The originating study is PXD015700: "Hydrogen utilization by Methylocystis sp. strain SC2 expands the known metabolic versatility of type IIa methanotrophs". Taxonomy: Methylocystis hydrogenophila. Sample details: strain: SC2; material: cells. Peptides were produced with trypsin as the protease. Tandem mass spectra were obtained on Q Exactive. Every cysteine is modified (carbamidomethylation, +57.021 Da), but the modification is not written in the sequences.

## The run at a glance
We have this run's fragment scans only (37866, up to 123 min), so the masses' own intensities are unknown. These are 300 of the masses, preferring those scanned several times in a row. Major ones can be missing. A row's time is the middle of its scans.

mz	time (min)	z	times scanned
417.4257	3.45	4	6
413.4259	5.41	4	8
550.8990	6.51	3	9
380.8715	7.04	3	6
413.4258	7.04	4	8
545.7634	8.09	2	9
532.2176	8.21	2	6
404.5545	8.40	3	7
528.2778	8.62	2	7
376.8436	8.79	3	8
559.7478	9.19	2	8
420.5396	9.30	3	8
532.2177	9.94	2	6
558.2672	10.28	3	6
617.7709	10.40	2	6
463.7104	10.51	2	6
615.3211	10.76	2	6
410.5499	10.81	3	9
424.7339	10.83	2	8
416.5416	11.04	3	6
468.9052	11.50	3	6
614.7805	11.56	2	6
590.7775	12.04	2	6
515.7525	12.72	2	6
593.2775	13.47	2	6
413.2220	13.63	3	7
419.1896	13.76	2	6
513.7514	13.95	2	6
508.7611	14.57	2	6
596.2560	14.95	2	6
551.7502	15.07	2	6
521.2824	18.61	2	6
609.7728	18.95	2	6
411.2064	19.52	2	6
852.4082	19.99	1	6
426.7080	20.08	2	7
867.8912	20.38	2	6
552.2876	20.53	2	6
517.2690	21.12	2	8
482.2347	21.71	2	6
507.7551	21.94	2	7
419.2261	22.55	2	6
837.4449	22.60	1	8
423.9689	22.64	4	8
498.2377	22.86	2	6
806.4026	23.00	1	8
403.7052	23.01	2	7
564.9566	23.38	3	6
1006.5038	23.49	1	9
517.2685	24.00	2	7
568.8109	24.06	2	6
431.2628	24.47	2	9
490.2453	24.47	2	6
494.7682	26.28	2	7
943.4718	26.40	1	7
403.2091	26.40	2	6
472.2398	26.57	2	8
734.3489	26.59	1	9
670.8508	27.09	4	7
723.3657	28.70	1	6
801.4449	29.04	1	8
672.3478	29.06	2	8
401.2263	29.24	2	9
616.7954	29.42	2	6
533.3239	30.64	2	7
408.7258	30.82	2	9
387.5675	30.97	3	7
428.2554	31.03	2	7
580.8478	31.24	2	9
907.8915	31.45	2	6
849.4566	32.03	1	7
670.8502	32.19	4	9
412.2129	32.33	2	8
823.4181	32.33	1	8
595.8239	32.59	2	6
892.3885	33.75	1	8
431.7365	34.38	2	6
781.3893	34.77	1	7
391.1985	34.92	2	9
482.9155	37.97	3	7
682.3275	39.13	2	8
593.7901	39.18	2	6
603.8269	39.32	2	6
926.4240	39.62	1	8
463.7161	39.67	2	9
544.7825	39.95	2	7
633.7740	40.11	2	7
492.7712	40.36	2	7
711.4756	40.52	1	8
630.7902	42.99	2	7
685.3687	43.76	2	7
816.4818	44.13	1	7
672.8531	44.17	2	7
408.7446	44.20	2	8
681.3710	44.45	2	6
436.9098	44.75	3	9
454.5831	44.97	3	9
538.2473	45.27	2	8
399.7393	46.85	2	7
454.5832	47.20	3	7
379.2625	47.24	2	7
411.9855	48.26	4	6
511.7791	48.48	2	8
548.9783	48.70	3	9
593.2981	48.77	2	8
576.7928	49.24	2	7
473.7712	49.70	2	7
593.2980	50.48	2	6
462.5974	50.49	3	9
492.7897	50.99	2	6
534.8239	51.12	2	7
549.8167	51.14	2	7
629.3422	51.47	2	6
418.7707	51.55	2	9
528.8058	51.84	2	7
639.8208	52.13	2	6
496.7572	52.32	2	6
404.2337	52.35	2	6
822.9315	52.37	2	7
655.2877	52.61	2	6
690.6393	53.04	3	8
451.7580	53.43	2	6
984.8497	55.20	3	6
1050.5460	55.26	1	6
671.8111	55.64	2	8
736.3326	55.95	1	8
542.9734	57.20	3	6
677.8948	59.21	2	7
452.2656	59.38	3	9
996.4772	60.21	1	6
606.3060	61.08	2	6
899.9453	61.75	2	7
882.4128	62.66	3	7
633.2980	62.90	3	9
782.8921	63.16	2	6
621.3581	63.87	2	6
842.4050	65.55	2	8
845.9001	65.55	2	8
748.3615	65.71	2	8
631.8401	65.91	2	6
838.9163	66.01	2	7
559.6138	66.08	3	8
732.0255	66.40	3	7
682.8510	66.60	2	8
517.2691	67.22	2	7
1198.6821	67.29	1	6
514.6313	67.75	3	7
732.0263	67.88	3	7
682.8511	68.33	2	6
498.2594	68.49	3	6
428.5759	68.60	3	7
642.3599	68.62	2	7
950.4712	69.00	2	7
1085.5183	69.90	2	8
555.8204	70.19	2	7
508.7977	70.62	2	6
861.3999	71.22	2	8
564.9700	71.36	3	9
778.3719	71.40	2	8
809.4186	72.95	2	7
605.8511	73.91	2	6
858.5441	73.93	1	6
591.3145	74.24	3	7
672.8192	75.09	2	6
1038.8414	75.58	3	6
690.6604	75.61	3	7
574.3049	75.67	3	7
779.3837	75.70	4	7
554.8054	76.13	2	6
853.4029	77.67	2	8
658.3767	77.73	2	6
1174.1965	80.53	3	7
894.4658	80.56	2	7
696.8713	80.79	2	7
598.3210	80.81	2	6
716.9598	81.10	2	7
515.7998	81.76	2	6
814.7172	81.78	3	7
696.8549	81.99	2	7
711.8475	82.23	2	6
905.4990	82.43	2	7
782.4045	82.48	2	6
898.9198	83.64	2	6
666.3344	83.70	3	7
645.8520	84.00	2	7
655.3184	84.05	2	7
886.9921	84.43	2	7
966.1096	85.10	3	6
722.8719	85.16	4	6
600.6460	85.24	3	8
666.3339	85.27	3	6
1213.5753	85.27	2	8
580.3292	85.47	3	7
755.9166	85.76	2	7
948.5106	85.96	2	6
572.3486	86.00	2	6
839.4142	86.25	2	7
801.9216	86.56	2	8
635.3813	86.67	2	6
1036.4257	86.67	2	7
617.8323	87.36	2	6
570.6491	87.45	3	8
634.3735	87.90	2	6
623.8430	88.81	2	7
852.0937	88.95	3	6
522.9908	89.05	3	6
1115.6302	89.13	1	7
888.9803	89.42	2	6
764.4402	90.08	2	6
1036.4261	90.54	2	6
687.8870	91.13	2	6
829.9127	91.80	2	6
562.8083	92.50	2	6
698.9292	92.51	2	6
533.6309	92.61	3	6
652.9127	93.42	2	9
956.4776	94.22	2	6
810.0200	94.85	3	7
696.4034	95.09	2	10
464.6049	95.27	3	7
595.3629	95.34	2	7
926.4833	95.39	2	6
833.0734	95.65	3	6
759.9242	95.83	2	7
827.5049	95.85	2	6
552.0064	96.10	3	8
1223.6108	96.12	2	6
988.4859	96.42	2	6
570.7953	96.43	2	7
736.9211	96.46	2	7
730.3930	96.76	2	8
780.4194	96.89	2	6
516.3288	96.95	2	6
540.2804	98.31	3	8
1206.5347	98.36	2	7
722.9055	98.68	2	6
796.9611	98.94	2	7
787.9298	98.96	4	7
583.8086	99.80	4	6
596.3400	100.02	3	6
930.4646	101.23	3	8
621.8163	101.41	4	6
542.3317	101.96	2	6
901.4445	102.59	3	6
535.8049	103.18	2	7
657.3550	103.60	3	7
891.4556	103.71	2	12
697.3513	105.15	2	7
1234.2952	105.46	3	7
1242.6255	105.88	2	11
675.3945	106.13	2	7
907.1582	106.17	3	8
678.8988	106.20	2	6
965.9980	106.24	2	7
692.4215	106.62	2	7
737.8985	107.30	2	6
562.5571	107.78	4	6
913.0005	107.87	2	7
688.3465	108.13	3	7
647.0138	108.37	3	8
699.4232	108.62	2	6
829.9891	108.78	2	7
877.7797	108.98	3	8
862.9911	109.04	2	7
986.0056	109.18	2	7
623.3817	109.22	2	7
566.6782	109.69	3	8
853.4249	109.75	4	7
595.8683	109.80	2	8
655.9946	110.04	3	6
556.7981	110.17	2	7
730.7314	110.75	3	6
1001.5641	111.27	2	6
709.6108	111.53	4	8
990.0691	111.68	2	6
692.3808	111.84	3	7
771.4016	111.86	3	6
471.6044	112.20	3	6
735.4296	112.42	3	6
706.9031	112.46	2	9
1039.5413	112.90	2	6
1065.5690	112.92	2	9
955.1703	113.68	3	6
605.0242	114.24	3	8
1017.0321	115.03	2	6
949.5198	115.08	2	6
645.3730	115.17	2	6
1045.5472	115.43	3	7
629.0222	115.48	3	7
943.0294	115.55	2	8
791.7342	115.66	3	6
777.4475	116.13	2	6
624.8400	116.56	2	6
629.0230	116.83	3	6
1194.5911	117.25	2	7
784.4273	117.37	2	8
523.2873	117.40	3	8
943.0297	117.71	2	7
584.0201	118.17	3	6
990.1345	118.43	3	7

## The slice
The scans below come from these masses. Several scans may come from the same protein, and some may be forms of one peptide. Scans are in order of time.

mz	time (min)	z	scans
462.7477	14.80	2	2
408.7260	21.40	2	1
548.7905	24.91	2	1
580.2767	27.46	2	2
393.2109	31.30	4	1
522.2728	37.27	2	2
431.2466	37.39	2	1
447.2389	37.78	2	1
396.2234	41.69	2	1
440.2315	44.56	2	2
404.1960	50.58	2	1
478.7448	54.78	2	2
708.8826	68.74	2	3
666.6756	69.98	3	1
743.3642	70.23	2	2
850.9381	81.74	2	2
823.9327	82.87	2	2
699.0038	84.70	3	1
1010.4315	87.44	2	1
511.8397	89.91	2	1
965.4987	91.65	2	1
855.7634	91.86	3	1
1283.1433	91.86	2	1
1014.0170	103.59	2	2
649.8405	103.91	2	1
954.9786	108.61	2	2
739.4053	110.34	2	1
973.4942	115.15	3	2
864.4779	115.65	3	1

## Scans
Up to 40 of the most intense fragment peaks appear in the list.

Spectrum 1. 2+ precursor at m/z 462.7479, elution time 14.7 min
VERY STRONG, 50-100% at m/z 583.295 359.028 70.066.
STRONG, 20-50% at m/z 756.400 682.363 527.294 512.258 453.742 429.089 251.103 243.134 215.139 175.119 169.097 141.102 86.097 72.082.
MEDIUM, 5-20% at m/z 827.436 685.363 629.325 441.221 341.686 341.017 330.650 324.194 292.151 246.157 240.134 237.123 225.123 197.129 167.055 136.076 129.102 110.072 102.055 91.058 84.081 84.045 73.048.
First choice: ELVAAHER (99%)
Protein: CBS domain-containing protein (F7D13_15395, A0ABX6EKI2, Methylocystis rosea)
Assigned peaks:
72.082  imm. V
84.045  imm. E-H2O
86.097  imm. L/I
102.055  a1
110.072  imm. H
175.119  y1
215.139  a2
225.123  b2-H2O
243.134  b2
292.151  y5(2+)
324.194  b3-H2O
341.686  y6(2+)
441.221  y3
453.742  precursor-H2O(2+)
512.258  y4
583.295  y5
682.363  y6

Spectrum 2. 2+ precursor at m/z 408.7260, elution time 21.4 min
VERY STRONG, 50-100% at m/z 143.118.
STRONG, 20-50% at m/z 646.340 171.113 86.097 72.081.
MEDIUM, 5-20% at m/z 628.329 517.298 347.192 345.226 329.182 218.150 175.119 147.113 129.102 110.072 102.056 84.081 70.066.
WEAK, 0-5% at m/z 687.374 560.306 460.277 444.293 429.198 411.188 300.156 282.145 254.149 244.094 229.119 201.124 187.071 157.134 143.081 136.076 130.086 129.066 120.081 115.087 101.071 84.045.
First choice: AVEGIEAK (99%)
Protein: Alanine--tRNA ligase (alaS, A0A3G8M7W0, Methylocystis rosea)
Assigned peaks:
72.081  imm. V
84.045  imm. E-H2O
84.081  imm. K-NH3
86.097  imm. L/I
102.056  imm. E
129.102  y1-H2O
130.086  y1-NH3
143.118  a2
147.113  y1
171.113  b2
187.071  int. EG
201.124  y2-NH3
218.150  y2
229.119  int. VE
282.145  b3-H2O
300.156  b3
329.182  y3-H2O
347.192  y3
429.198  int. EGIE
460.277  y4
517.298  y5
628.329  y6-H2O
646.340  y6

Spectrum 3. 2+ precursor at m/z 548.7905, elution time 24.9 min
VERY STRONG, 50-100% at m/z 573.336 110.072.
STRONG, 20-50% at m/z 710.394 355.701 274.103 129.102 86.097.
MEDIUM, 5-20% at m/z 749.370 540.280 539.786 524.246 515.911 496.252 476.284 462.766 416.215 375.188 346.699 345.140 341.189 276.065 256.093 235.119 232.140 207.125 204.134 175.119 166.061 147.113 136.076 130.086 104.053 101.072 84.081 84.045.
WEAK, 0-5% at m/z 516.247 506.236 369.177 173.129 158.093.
First choice: GDTIHPSTLR (99%)
Protein: FAD-dependent oxidoreductase (EHO51_04245, A0A3G8M3X4, Methylocystis rosea)
Assigned peaks:
86.097  imm. L/I
110.072  imm. H
158.093  y1-NH3
175.119  y1
207.125  int. HP-CO
235.119  int. HP
256.093  b3-H2O
274.103  b3
346.699  y6-H2O(2+)
355.701  y6(2+)
369.177  b4-H2O
462.766  y8(2+)
476.284  y4
496.252  a5
506.236  b5-H2O
524.246  b5
539.786  precursor-H2O(2+)
540.280  precursor-NH3(2+)
573.336  y5
710.394  y6

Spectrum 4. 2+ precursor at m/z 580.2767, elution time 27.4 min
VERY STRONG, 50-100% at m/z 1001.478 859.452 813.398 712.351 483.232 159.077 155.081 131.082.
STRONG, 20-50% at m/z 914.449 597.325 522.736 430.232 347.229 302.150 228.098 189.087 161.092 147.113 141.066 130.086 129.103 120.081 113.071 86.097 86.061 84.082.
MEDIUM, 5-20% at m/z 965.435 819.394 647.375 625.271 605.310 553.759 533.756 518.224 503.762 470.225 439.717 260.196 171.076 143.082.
First choice: GTSTTDSYSLK (99%)
Protein: Invasion associated locus B family protein (F7D13_16265, A0ABX6EM74, Methylocystis rosea)
Assigned peaks:
84.082  imm. K-NH3
86.097  imm. L/I
129.103  y1-H2O
130.086  y1-NH3
131.082  a2
141.066  b2-H2O
147.113  y1
159.077  b2
161.092  int. TS-CO
171.076  int. TS-H2O
189.087  int. TS
228.098  b3-H2O
260.196  y2
347.229  y3
597.325  y5
712.351  y6
813.398  y7
914.449  y8
1001.478  y9

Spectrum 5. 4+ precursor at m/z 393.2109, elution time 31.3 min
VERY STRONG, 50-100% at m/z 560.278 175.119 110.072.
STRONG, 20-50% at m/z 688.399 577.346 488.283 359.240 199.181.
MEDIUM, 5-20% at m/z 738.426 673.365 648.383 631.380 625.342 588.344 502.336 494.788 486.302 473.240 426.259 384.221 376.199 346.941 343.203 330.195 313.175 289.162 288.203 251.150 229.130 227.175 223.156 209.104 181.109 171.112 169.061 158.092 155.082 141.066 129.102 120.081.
First choice: ANHSATHILHEALR (99%)
Protein: Alanine--tRNA ligase (alaS, A0A3G8M7W0, Methylocystis rosea)
Assigned peaks:
110.072  imm. H
158.092  a2
169.061  b2-NH3
175.119  y1
199.181  int. IL-CO
223.156  int. HI-CO
227.175  int. IL
251.150  int. HI
288.203  y2
313.175  y5(2+)
330.195  y8(3+)
346.941  y12(4+)
359.240  y3
426.259  y7(2+)
488.283  y4
494.788  y8(2+)
625.342  y5
738.426  y6

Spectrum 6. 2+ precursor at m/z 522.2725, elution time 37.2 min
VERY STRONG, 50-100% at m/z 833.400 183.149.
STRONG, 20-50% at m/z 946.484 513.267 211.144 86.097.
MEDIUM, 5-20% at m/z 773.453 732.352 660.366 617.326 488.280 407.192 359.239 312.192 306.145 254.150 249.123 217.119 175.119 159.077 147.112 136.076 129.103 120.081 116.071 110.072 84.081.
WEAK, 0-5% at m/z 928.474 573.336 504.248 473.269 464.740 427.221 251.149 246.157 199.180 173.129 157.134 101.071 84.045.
First choice: PLTDEELAR (99%)
Protein: Alanine--tRNA ligase (alaS, A0A3G8M7W0, Methylocystis rosea)
Assigned peaks:
84.045  imm. E-H2O
86.097  imm. L/I
175.119  y1
183.149  a2
211.144  b2
246.157  y2
312.192  b3
359.239  y3
427.221  b4
464.740  y8-H2O(2+)
488.280  y4
513.267  precursor-H2O(2+)
617.326  y5
732.352  y6
833.400  y7
928.474  y8-H2O
946.484  y8

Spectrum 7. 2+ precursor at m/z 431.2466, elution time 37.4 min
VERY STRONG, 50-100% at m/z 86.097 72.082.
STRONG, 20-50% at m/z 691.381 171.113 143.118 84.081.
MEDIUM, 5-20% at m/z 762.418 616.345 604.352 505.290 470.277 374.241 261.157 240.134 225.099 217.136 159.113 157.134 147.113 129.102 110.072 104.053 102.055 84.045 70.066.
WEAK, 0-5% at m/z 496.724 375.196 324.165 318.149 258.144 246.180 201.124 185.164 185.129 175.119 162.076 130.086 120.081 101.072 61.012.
First choice: VASVMLGGK (99%)
Protein: Alanine--tRNA ligase (alaS, A0A3G8M7W0, Methylocystis rosea)
Assigned peaks:
72.082  imm. V
84.081  imm. K-NH3
86.097  imm. L/I
104.053  imm. M
129.102  y1-H2O
130.086  y1-NH3
143.118  a2
147.113  y1
171.113  b2
240.134  b3-H2O
258.144  b3
261.157  y3
318.149  int. SVM
374.241  y4
604.352  y6
691.381  y7
762.418  y8

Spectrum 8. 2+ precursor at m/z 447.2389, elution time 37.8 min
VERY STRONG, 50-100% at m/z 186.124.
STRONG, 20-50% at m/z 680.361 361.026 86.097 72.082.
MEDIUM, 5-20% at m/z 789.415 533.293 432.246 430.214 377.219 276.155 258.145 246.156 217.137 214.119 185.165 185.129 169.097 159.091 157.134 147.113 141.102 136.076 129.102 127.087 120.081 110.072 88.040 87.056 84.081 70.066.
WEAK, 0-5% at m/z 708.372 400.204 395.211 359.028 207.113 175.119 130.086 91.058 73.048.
First choice: NVFTGVEK (99%)
Protein: Alanine--tRNA ligase (alaS, A0A3G8M7W0, Methylocystis rosea)
Assigned peaks:
72.082  imm. V
84.081  imm. K-NH3
87.056  a1
120.081  imm. F
129.102  y1-H2O
130.086  y1-NH3
147.113  y1
186.124  a2
214.119  b2
258.145  y2-H2O
276.155  y2
432.246  y4
533.293  y5
680.361  y6

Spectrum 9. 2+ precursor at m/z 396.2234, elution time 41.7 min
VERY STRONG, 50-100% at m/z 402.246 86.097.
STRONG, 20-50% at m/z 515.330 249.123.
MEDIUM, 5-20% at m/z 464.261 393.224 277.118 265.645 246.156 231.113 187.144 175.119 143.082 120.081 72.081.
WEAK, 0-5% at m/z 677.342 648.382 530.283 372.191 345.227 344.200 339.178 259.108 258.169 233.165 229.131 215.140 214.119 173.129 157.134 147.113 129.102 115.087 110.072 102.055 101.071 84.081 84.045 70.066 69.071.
First choice: none found

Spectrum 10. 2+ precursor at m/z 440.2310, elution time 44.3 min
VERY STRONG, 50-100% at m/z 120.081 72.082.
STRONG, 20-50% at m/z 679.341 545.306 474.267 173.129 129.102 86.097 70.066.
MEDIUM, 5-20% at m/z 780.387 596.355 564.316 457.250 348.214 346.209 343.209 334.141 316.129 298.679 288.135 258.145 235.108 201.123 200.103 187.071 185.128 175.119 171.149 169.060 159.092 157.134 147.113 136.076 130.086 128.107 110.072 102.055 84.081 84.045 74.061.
First choice: VTDEFLR (95%)
Protein: a variant or close relative of Vitamin B12-dependent ribonucleotide reductase (EHO51_04200, A0A3G8M2Q3, Methylocystis rosea)
Assigned peaks:
72.082  imm. V
74.061  imm. T
84.045  imm. E-H2O
86.097  imm. L/I
102.055  imm. E
120.081  imm. F
173.129  a2
175.119  y1
201.123  b2
564.316  y4
679.341  y5
780.387  y6

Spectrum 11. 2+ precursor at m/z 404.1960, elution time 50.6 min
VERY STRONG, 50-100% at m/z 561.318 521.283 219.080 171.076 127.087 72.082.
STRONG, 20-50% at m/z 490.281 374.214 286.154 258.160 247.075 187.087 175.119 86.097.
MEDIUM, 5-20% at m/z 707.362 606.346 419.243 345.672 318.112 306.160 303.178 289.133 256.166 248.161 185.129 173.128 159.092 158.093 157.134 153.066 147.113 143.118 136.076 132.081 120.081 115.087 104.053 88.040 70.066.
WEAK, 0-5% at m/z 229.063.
First choice: DMAALMR (99%)
Protein: Alanine--tRNA ligase (alaS, A0A3G8M7W0, Methylocystis rosea)
Assigned peaks:
86.097  imm. L/I
88.040  a1
104.053  imm. M
157.134  int. AL-CO
158.093  y1-NH3
175.119  y1
185.129  int. AL
219.080  a2
229.063  b2-H2O
247.075  b2
256.166  int. AAL
289.133  y2-NH3
306.160  y2
318.112  b3
419.243  y3
490.281  y4
561.318  y5

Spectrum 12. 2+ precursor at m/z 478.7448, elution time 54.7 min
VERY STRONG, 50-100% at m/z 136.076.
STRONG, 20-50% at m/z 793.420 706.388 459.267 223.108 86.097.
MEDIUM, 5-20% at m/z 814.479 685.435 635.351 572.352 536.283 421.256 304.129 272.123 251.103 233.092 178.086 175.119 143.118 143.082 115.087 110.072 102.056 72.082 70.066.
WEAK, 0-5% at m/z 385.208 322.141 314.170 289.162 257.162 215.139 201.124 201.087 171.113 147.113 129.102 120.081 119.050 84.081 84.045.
First choice: YSAVDFVR (99%)
Protein: Alanine--tRNA ligase (alaS, A0A3G8M7W0, Methylocystis rosea)
Assigned peaks:
72.082  imm. V
120.081  imm. F
136.076  imm. Y
143.118  int. AV-CO
171.113  int. AV
175.119  y1
223.108  a2
233.092  b2-H2O
251.103  b2
257.162  y2-NH3
304.129  b3-H2O
322.141  b3
421.256  y3
536.283  y4
635.351  y5
706.388  y6
793.420  y7
Probably co-isolated: AAELLGLNR, 2+, precursor 478.78. Ions: b2 143.082, b3 272.123, y2 289.162, b4 385.208, y4 459.267, y5 572.352, y6 685.435, y7 814.479

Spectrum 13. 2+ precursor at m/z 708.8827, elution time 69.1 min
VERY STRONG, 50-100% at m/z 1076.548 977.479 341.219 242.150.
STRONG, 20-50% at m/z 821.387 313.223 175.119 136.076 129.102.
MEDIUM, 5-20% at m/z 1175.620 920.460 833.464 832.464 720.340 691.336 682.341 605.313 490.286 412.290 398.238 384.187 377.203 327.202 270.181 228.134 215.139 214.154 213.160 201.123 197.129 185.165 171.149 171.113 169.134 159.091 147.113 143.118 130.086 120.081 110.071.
First choice: AGIVVGVTDDLTEK (99%)
Protein: Alanine--tRNA ligase (alaS, A0A3G8M7W0, Methylocystis rosea)
Assigned peaks:
129.102  y1-H2O
130.086  y1-NH3
143.118  int. GI-CO
147.113  y1
171.113  int. GI
185.165  int. IV-CO
197.129  int. LT-H2O
201.123  int. VT
213.160  int. IV
214.154  a3
215.139  int. LT
242.150  b3
270.181  int. GIV
313.223  a4
341.219  b4
377.203  y3
490.286  y4
605.313  y5
720.340  y6
821.387  y7
920.460  y8
977.479  y9
1076.548  y10
1175.620  y11

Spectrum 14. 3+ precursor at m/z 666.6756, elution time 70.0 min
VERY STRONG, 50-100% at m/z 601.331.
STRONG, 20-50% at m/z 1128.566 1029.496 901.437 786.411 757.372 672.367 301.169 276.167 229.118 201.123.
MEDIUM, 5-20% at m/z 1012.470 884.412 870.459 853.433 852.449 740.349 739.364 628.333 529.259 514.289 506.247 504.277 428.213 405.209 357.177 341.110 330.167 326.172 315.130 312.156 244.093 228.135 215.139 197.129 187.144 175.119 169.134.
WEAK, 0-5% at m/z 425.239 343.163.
First choice: VETLANEIVQDNAPVETR (99%)
Protein: Alanine--tRNA ligase (alaS, A0A3G8M7W0, Methylocystis rosea)
Assigned peaks:
169.134  int. PV-CO
175.119  y1
187.144  int. TL-CO
197.129  int. PV
201.123  a2
215.139  int. TL
228.135  int. VQ
229.118  b2
244.093  int. NE
276.167  y2
301.169  y5(2+)
312.156  b3-H2O
315.130  int. ANE
326.172  int. PVE
330.167  b3
343.163  int. VQD
357.177  int. NEI
405.209  y3
425.239  b4-H2O
428.213  int. LANE
504.277  y4
506.247  y9-H2O(2+)
514.289  b5
601.331  y5
628.333  b6
672.367  y6
739.364  b7-H2O
740.349  b7-NH3
757.372  b7
786.411  y7
852.449  b8-H2O
853.433  b8-NH3
870.459  b8
884.412  y8-NH3
901.437  y8
1012.470  y9-NH3
1029.496  y9
1128.566  y10

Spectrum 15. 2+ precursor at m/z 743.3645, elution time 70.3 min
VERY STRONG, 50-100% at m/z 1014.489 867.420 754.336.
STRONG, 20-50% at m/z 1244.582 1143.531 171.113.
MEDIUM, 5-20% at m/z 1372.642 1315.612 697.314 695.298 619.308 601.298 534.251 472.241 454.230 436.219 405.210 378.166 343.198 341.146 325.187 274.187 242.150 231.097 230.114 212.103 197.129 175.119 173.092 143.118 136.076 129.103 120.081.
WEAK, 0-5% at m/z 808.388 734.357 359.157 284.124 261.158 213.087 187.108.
First choice: LGATEFLGYETER (99%)
Protein: Alanine--tRNA ligase (alaS, A0A3G8M7W0, Methylocystis rosea)
Assigned peaks:
120.081  imm. F
136.076  imm. Y
143.118  a2
171.113  b2
173.092  int. AT
175.119  y1
212.103  int. GAT-H2O
213.087  int. TE-H2O
230.114  int. GAT
231.097  int. TE
242.150  b3
261.158  int. FL
325.187  b4-H2O
343.198  b4
359.157  int. GATE
378.166  int. TEF
405.210  y3
454.230  b5-H2O
472.241  b5
534.251  y4
601.298  b6-H2O
619.308  b6
697.314  y5
734.357  precursor-H2O(2+)
754.336  y6
867.420  y7
1014.489  y8
1143.531  y9
1244.582  y10
1315.612  y11
1372.642  y12

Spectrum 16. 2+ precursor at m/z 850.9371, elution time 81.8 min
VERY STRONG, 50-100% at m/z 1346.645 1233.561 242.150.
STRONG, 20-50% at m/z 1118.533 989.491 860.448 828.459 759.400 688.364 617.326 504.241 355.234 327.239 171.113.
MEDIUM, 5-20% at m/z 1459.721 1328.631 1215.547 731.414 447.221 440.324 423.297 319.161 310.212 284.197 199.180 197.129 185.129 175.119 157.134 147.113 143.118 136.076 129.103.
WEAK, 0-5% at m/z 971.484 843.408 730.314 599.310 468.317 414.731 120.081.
First choice: GLAILDEETAALGQGDK (99%)
Protein: Alanine--tRNA ligase (alaS, A0A3G8M7W0, Methylocystis rosea)
Assigned peaks:
129.103  y1-H2O
143.118  a2
147.113  y1
157.134  int. LA-CO
171.113  b2
185.129  int. LA
242.150  b3
319.161  y3
327.239  a4
355.234  b4
440.324  a5
447.221  y4
468.317  b5
504.241  y5
599.310  y6-H2O
617.326  y6
688.364  y7
759.400  y8
860.448  y9
971.484  y10-H2O
989.491  y10
1118.533  y11
1215.547  y12-H2O
1233.561  y12
1328.631  y13-H2O
1346.645  y13
1459.721  y14

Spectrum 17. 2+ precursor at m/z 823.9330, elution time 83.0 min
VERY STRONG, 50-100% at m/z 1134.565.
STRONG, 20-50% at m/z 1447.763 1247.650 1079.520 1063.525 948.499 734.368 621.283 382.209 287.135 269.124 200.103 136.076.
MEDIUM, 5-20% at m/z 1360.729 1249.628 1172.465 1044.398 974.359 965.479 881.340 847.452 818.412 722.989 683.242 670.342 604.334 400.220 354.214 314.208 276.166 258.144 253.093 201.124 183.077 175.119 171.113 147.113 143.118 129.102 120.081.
First choice: AQSLIADTLLSEETR (99%)
Protein: Alanine--tRNA ligase (alaS, A0A3G8M7W0, Methylocystis rosea)
Assigned peaks:
175.119  y1
183.077  b2-NH3
200.103  b2
201.124  int. SL
269.124  b3-H2O
276.166  y2
287.135  b3
314.208  int. SLI
382.209  b4-H2O
400.220  b4
621.283  y5
734.368  y6
847.452  y7
948.499  y8
1063.525  y9
1134.565  y10
1247.650  y11
1360.729  y12
1447.763  y13

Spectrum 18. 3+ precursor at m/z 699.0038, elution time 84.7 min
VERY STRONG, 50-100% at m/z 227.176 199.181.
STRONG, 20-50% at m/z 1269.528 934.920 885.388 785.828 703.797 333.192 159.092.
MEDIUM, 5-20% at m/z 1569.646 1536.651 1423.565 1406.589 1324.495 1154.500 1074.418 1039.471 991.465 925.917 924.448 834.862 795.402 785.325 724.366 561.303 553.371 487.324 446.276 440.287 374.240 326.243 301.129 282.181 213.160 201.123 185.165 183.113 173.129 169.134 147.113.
First choice: LLVTVYHDDDEAYDLWK (99%)
Protein: Alanine--tRNA ligase (alaS, A0A3G8M7W0, Methylocystis rosea)
Assigned peaks:
147.113  y1
159.092  imm. W
173.129  int. VT-CO
183.113  int. VT-H2O
185.165  int. LV-CO
199.181  a2
201.123  int. VT
213.160  int. LV
227.176  b2
301.129  int. YH
326.243  b3
333.192  y2
446.276  y3
561.303  y4
703.797  y11(2+)
724.366  y5
785.325  y12(2+)
785.828  y12(2+) M+1
795.402  y6
834.862  y13(2+)
885.388  y14(2+)
924.448  y7
925.917  y15-H2O(2+)
934.920  y15(2+)
991.465  y16(2+)
1039.471  y8
1154.500  y9
1269.528  y10
1406.589  y11
1569.646  y12

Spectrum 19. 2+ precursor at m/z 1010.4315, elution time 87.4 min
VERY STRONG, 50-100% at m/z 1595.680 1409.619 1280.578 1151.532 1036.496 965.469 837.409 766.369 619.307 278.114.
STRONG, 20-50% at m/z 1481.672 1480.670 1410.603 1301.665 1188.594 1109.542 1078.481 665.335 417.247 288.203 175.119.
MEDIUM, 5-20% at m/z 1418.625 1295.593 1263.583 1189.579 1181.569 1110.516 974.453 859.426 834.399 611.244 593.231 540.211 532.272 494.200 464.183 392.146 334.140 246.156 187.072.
First choice: GGYFDAEEDAQAFSDELR (99%)
Protein: Vitamin B12-dependent ribonucleotide reductase (EHO51_04200, A0A3G8M2Q3, Methylocystis rosea)
Assigned peaks:
175.119  y1
187.072  int. DA
278.114  b3
288.203  y2
334.140  int. FDA
417.247  y3
532.272  y4
540.211  b5
593.231  b6-H2O
611.244  b6
619.307  y5
766.369  y6
837.409  y7
965.469  y8
1036.496  y9
1151.532  y10
1280.578  y11
1409.619  y12
1480.670  y13
1481.672  y13 M+1
1595.680  y14

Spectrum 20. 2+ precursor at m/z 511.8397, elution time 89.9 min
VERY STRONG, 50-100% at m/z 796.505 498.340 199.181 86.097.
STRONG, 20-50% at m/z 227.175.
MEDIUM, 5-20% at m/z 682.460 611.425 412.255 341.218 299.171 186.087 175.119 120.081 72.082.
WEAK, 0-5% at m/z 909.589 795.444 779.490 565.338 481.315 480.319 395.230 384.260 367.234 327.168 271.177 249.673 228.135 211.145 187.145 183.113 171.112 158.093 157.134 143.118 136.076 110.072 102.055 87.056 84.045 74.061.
First choice: LLNAIPLLR (99%)
Protein: FAD-dependent oxidoreductase (EHO51_04245, A0A3G8M3X4, Methylocystis rosea)
Assigned peaks:
86.097  imm. L/I
87.056  imm. N
158.093  y1-NH3
175.119  y1
186.087  int. NA
199.181  a2
211.145  int. IP
227.175  b2
228.135  int. LN
249.673  y4(2+)
271.177  y2-NH3
299.171  int. LNA
341.218  b3
384.260  y3-NH3
395.230  b4-NH3
412.255  b4
481.315  y4-NH3
498.340  y4
611.425  y5
682.460  y6
796.505  y7
909.589  y8

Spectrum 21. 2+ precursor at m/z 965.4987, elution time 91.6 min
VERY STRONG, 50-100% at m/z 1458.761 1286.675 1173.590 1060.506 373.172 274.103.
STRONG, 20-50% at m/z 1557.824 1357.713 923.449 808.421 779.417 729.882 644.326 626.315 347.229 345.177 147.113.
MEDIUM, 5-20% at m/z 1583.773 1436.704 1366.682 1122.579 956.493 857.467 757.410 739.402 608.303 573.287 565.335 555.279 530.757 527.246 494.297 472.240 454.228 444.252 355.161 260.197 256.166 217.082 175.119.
First choice: SEGVVTAIIHDGGEAFSLK (99%)
Protein: Alanine--tRNA ligase (alaS, A0A3G8M7W0, Methylocystis rosea)
Assigned peaks:
147.113  y1
217.082  b2
256.166  int. GVV
260.197  y2
274.103  b3
345.177  a4
347.229  y3
355.161  b4-H2O
373.172  b4
454.228  b5-H2O
472.240  b5
494.297  y4
530.757  y10(2+)
555.279  b6-H2O
565.335  y5
573.287  b6
626.315  b7-H2O
644.326  b7
729.882  y14(2+)
739.402  b8-H2O
757.410  b8
779.417  y15(2+)
808.421  y8
857.467  y17(2+)
923.449  y9
956.493  precursor-H2O(2+)
1060.506  y10
1122.579  b11
1173.590  y11
1286.675  y12
1357.713  y13
1436.704  b15
1458.761  y14
1557.824  y15
1583.773  b16

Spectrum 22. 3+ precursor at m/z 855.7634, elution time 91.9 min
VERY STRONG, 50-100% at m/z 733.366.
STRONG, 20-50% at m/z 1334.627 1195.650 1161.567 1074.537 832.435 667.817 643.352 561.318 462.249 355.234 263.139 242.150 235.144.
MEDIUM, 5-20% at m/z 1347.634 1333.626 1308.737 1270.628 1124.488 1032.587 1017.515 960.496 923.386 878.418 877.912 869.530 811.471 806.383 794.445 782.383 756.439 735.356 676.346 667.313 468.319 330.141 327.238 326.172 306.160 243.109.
First choice: GALILNQTPFYGESGGQVGDVGVMR (99%)
Protein: Alanine--tRNA ligase (alaS, A0A3G8M7W0, Methylocystis rosea)
Assigned peaks:
242.150  b3
243.109  int. NQ
306.160  y2
327.238  a4
330.141  int. SGGQ
355.234  b4
462.249  y4
468.319  b5
561.318  y5
676.346  y6
733.366  y7
794.445  b8-NH3
811.471  b8
832.435  y8
877.912  y17(2+)
878.418  y17(2+) M+1
960.496  y9
1017.515  y10
1074.537  y11
1161.567  y12
1347.634  y14

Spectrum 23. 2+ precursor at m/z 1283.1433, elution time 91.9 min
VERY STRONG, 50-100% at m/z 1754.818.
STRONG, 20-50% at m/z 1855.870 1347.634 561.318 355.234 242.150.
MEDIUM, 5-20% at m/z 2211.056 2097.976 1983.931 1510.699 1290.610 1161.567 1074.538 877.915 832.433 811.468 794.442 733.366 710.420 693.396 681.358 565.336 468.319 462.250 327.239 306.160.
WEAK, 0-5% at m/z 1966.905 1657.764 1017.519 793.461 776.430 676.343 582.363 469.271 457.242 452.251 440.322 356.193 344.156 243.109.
Same neutral mass as scan 22, in a different charge state and at about the same time. The peaks in common include that scan's y6, y7, y8, y10, y11, y12, y14 and y17(2+).
First choice: GALILNQTPFYGESGGQVGDVGVMR (99%)
Protein: Alanine--tRNA ligase (alaS, A0A3G8M7W0, Methylocystis rosea)
Assigned peaks:
242.150  b3
243.109  int. NQ
306.160  y2
327.239  a4
344.156  int. NQT
355.234  b4
356.193  int. LNQ
440.322  a5
457.242  int. LNQT
462.250  y4
468.319  b5
561.318  y5
565.336  b6-NH3
582.363  b6
676.343  y6
693.396  b7-NH3
710.420  b7
733.366  y7
793.461  b8-H2O
794.442  b8-NH3
811.468  b8
832.433  y8
877.915  y17(2+)
1017.519  y10
1074.538  y11
1161.567  y12
1290.610  y13
1347.634  y14
1510.699  y15
1657.764  y16
1754.818  y17
1855.870  y18
1966.905  y19-NH3
1983.931  y19
2097.976  y20
2211.056  y21

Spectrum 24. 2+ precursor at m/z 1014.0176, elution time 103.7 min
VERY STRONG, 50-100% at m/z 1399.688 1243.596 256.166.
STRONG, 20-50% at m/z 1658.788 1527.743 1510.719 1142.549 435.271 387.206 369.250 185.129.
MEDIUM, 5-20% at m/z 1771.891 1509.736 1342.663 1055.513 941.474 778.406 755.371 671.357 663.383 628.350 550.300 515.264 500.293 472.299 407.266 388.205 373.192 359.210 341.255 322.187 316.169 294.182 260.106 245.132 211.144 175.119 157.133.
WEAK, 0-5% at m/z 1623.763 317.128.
First choice: IAALMQGVTSNYDIDLFR (99%)
Protein: Alanine--tRNA ligase (alaS, A0A3G8M7W0, Methylocystis rosea)
Assigned peaks:
157.133  a2
175.119  y1
185.129  b2
245.132  int. LM
256.166  b3
260.106  int. MQ
316.169  int. ALM
317.128  int. MQG
322.187  y2
341.255  a4
369.250  b4
373.192  int. LMQ
387.206  int. AALM
435.271  y3
472.299  a5
500.293  b5
550.300  y4
628.350  b6
663.383  y5
755.371  y13-H2O(2+)
778.406  y6
941.474  y7
1055.513  y8
1142.549  y9
1243.596  y10
1342.663  y11
1399.688  y12
1509.736  y13-H2O
1510.719  y13-NH3
1527.743  y13
1658.788  y14

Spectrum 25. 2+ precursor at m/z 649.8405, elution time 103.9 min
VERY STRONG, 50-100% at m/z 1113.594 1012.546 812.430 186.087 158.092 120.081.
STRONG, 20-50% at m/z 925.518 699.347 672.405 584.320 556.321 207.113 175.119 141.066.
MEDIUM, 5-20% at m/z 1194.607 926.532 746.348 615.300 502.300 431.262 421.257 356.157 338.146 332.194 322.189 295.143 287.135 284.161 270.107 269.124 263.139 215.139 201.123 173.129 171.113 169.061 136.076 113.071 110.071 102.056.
First choice: NATSILDYVFR (99%)
Protein: a variant or close relative of Vitamin B12-dependent ribonucleotide reductase (EHO51_04200, A0A3G8M2Q3, Methylocystis rosea)
Assigned peaks:
120.081  imm. F
136.076  imm. Y
158.092  a2
169.061  b2-NH3
173.129  int. SI-CO
175.119  y1
186.087  b2
201.123  int. SI
263.139  int. YV
269.124  b3-H2O
270.107  b3-NH3
287.135  b3
322.189  y2
356.157  b4-H2O
421.257  y3
584.320  y4
699.347  y5
812.430  y6
925.518  y7
1012.546  y8
1113.594  y9

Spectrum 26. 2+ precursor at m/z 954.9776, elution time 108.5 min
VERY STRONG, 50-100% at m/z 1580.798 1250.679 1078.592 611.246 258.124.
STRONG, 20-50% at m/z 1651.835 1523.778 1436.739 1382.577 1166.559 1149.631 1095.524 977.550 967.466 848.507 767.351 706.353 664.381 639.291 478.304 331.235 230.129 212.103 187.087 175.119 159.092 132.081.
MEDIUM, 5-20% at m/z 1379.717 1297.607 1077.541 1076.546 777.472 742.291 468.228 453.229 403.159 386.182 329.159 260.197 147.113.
First choice: AWAGSGETATEALWFALK (99%)
Protein: a variant or close relative of Alanine--tRNA ligase (alaS, A0A3G8M7W0, Methylocystis rosea)
Assigned peaks:
147.113  y1
159.092  imm. W
230.129  a2
258.124  b2
260.197  y2
329.159  b3
331.235  y3
386.182  b4
478.304  y4
664.381  y5
777.472  y6
848.507  y7
977.550  y8
1078.592  y9
1149.631  y10
1250.679  y11
1379.717  y12
1436.739  y13
1523.778  y14
1580.798  y15
1651.835  y16

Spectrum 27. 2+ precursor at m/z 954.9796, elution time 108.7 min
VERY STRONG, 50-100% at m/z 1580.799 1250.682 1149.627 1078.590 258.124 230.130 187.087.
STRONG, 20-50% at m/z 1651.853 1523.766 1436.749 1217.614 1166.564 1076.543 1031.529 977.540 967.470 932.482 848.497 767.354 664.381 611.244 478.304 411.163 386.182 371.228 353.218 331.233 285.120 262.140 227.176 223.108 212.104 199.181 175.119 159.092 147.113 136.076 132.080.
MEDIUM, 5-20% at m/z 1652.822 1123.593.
Same precursor as scan 26 and at about the same time. Recurring here: that scan's y8, y9, y10, y11, y13, y14, y15 and y16.
First choice: AWAGSGETATEALWFALK (99%)
Protein: a variant or close relative of Alanine--tRNA ligase (alaS, A0A3G8M7W0, Methylocystis rosea)
Assigned peaks:
147.113  y1
159.092  imm. W
230.130  a2
258.124  b2
331.233  y3
386.182  b4
478.304  y4
664.381  y5
848.497  y7
977.540  y8
1078.590  y9
1149.627  y10
1250.682  y11
1436.749  y13
1523.766  y14
1580.799  y15
1651.853  y16

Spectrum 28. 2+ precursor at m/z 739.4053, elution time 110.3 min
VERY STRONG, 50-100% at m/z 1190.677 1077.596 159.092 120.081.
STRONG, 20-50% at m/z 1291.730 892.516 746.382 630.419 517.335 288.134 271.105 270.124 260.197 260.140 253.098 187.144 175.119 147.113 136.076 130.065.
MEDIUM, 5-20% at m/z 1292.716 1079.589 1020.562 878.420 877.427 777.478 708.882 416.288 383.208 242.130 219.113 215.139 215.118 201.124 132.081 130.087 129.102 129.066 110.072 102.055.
First choice: WTLGQDFLTGVLK (99%)
Protein: Vitamin B12-dependent ribonucleotide reductase (EHO51_04200, A0A3G8M2Q3, Methylocystis rosea)
Assigned peaks:
120.081  imm. F
129.102  y1-H2O
130.087  y1-NH3
147.113  y1
159.092  imm. W
187.144  int. TL-CO
215.139  int. TL
260.140  a2
260.197  y2
270.124  b2-H2O
288.134  b2
383.208  b3-H2O
416.288  y4
517.335  y5
630.419  y6
777.478  y7
892.516  y8
1020.562  y9
1077.596  y10
1190.677  y11
1291.730  y12

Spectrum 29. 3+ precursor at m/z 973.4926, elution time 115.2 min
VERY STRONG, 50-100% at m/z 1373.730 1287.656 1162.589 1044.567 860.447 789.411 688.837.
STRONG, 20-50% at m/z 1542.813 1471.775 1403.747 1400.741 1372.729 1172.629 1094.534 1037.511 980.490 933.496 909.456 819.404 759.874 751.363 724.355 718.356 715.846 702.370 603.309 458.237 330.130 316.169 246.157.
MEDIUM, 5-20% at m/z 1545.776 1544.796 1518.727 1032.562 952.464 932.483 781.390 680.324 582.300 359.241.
First choice: GGGGRPDLAQAGGPNAAAIDQALASVEDALR (99%)
Protein: Alanine--tRNA ligase (alaS, A0A3G8M7W0, Methylocystis rosea)
Assigned peaks:
359.241  y3
603.309  y5
680.324  b16-NH3(2+)
688.837  b16(2+)
715.846  b17-NH3(2+)
724.355  b17(2+)
751.363  b18-NH3(2+)
759.874  b18(2+)
781.390  b9
789.411  y7
860.447  y8
909.456  b10
932.483  y19-H2O(2+)
980.490  b11
1037.511  b12
1044.567  y10
1094.534  b13
1172.629  y11
1287.656  y12
1400.741  y13
1471.775  y14
1518.727  b18
1542.813  y15

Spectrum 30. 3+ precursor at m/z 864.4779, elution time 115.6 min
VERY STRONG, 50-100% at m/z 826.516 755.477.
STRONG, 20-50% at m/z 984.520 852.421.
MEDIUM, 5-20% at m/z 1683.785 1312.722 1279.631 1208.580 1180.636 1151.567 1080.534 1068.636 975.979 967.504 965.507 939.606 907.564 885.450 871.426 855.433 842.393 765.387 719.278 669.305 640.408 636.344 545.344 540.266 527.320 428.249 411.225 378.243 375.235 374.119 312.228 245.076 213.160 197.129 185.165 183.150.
First choice: unknown

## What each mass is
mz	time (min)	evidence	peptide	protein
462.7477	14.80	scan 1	ELVAAHER	CBS domain-containing protein (A0ABX6EKI2)
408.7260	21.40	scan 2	AVEGIEAK	alaS
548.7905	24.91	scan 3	GDTIHPSTLR	FAD-dependent oxidoreductase (A0A3G8M3X4)
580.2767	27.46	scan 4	GTSTTDSYSLK	Invasion associated locus B family protein (A0ABX6EM74)
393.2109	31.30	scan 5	ANHSATHILHEALR	alaS
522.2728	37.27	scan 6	PLTDEELAR	alaS
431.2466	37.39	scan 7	VASVMLGGK	alaS
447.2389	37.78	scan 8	NVFTGVEK	alaS
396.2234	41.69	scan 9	unknown	-
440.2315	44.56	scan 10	VTDEFLR	a variant or close relative of Vitamin B12-dependent ribonucleotide reductase (A0A3G8M2Q3)
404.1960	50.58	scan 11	DMAALMR	alaS
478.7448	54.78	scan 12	YSAVDFVR	alaS
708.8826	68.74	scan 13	AGIVVGVTDDLTEK	alaS
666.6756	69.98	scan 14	VETLANEIVQDNAPVETR	alaS
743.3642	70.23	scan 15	LGATEFLGYETER	alaS
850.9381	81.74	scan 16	GLAILDEETAALGQGDK	alaS
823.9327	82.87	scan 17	AQSLIADTLLSEETR	alaS
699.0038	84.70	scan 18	LLVTVYHDDDEAYDLWK	alaS
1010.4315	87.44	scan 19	GGYFDAEEDAQAFSDELR	Vitamin B12-dependent ribonucleotide reductase (A0A3G8M2Q3)
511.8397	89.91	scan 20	LLNAIPLLR	FAD-dependent oxidoreductase (A0A3G8M3X4)
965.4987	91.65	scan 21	SEGVVTAIIHDGGEAFSLK	alaS
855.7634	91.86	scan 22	GALILNQTPFYGESGGQVGDVGVMR	alaS
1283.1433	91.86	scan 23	GALILNQTPFYGESGGQVGDVGVMR	alaS
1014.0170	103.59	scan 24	IAALMQGVTSNYDIDLFR	alaS
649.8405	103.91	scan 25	NATSILDYVFR	a variant or close relative of Vitamin B12-dependent ribonucleotide reductase (A0A3G8M2Q3)
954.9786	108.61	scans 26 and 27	AWAGSGETATEALWFALK	a variant or close relative of alaS
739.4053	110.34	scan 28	WTLGQDFLTGVLK	Vitamin B12-dependent ribonucleotide reductase (A0A3G8M2Q3)
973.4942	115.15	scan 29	GGGGRPDLAQAGGPNAAAIDQALASVEDALR	alaS
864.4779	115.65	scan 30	unknown	-

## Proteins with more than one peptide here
- Scans 2, 5, 6, 7, 8, 11, 12, 13, 14, 15, 16, 17, 18, 21, 22, 23, 24, 26, 27 and 29: 18 peptides of Alanine--tRNA ligase (alaS, A0A3G8M7W0, Methylocystis rosea) or of its close relatives.
- Scans 3 and 20: 2 peptides of FAD-dependent oxidoreductase (EHO51_04245, A0A3G8M3X4, Methylocystis rosea). These scans cover residues 47-56 and 376-384 of its 416 residues.
- Scans 10, 19, 25 and 28: 4 peptides of Vitamin B12-dependent ribonucleotide reductase (EHO51_04200, A0A3G8M2Q3, Methylocystis rosea) or of its close relatives.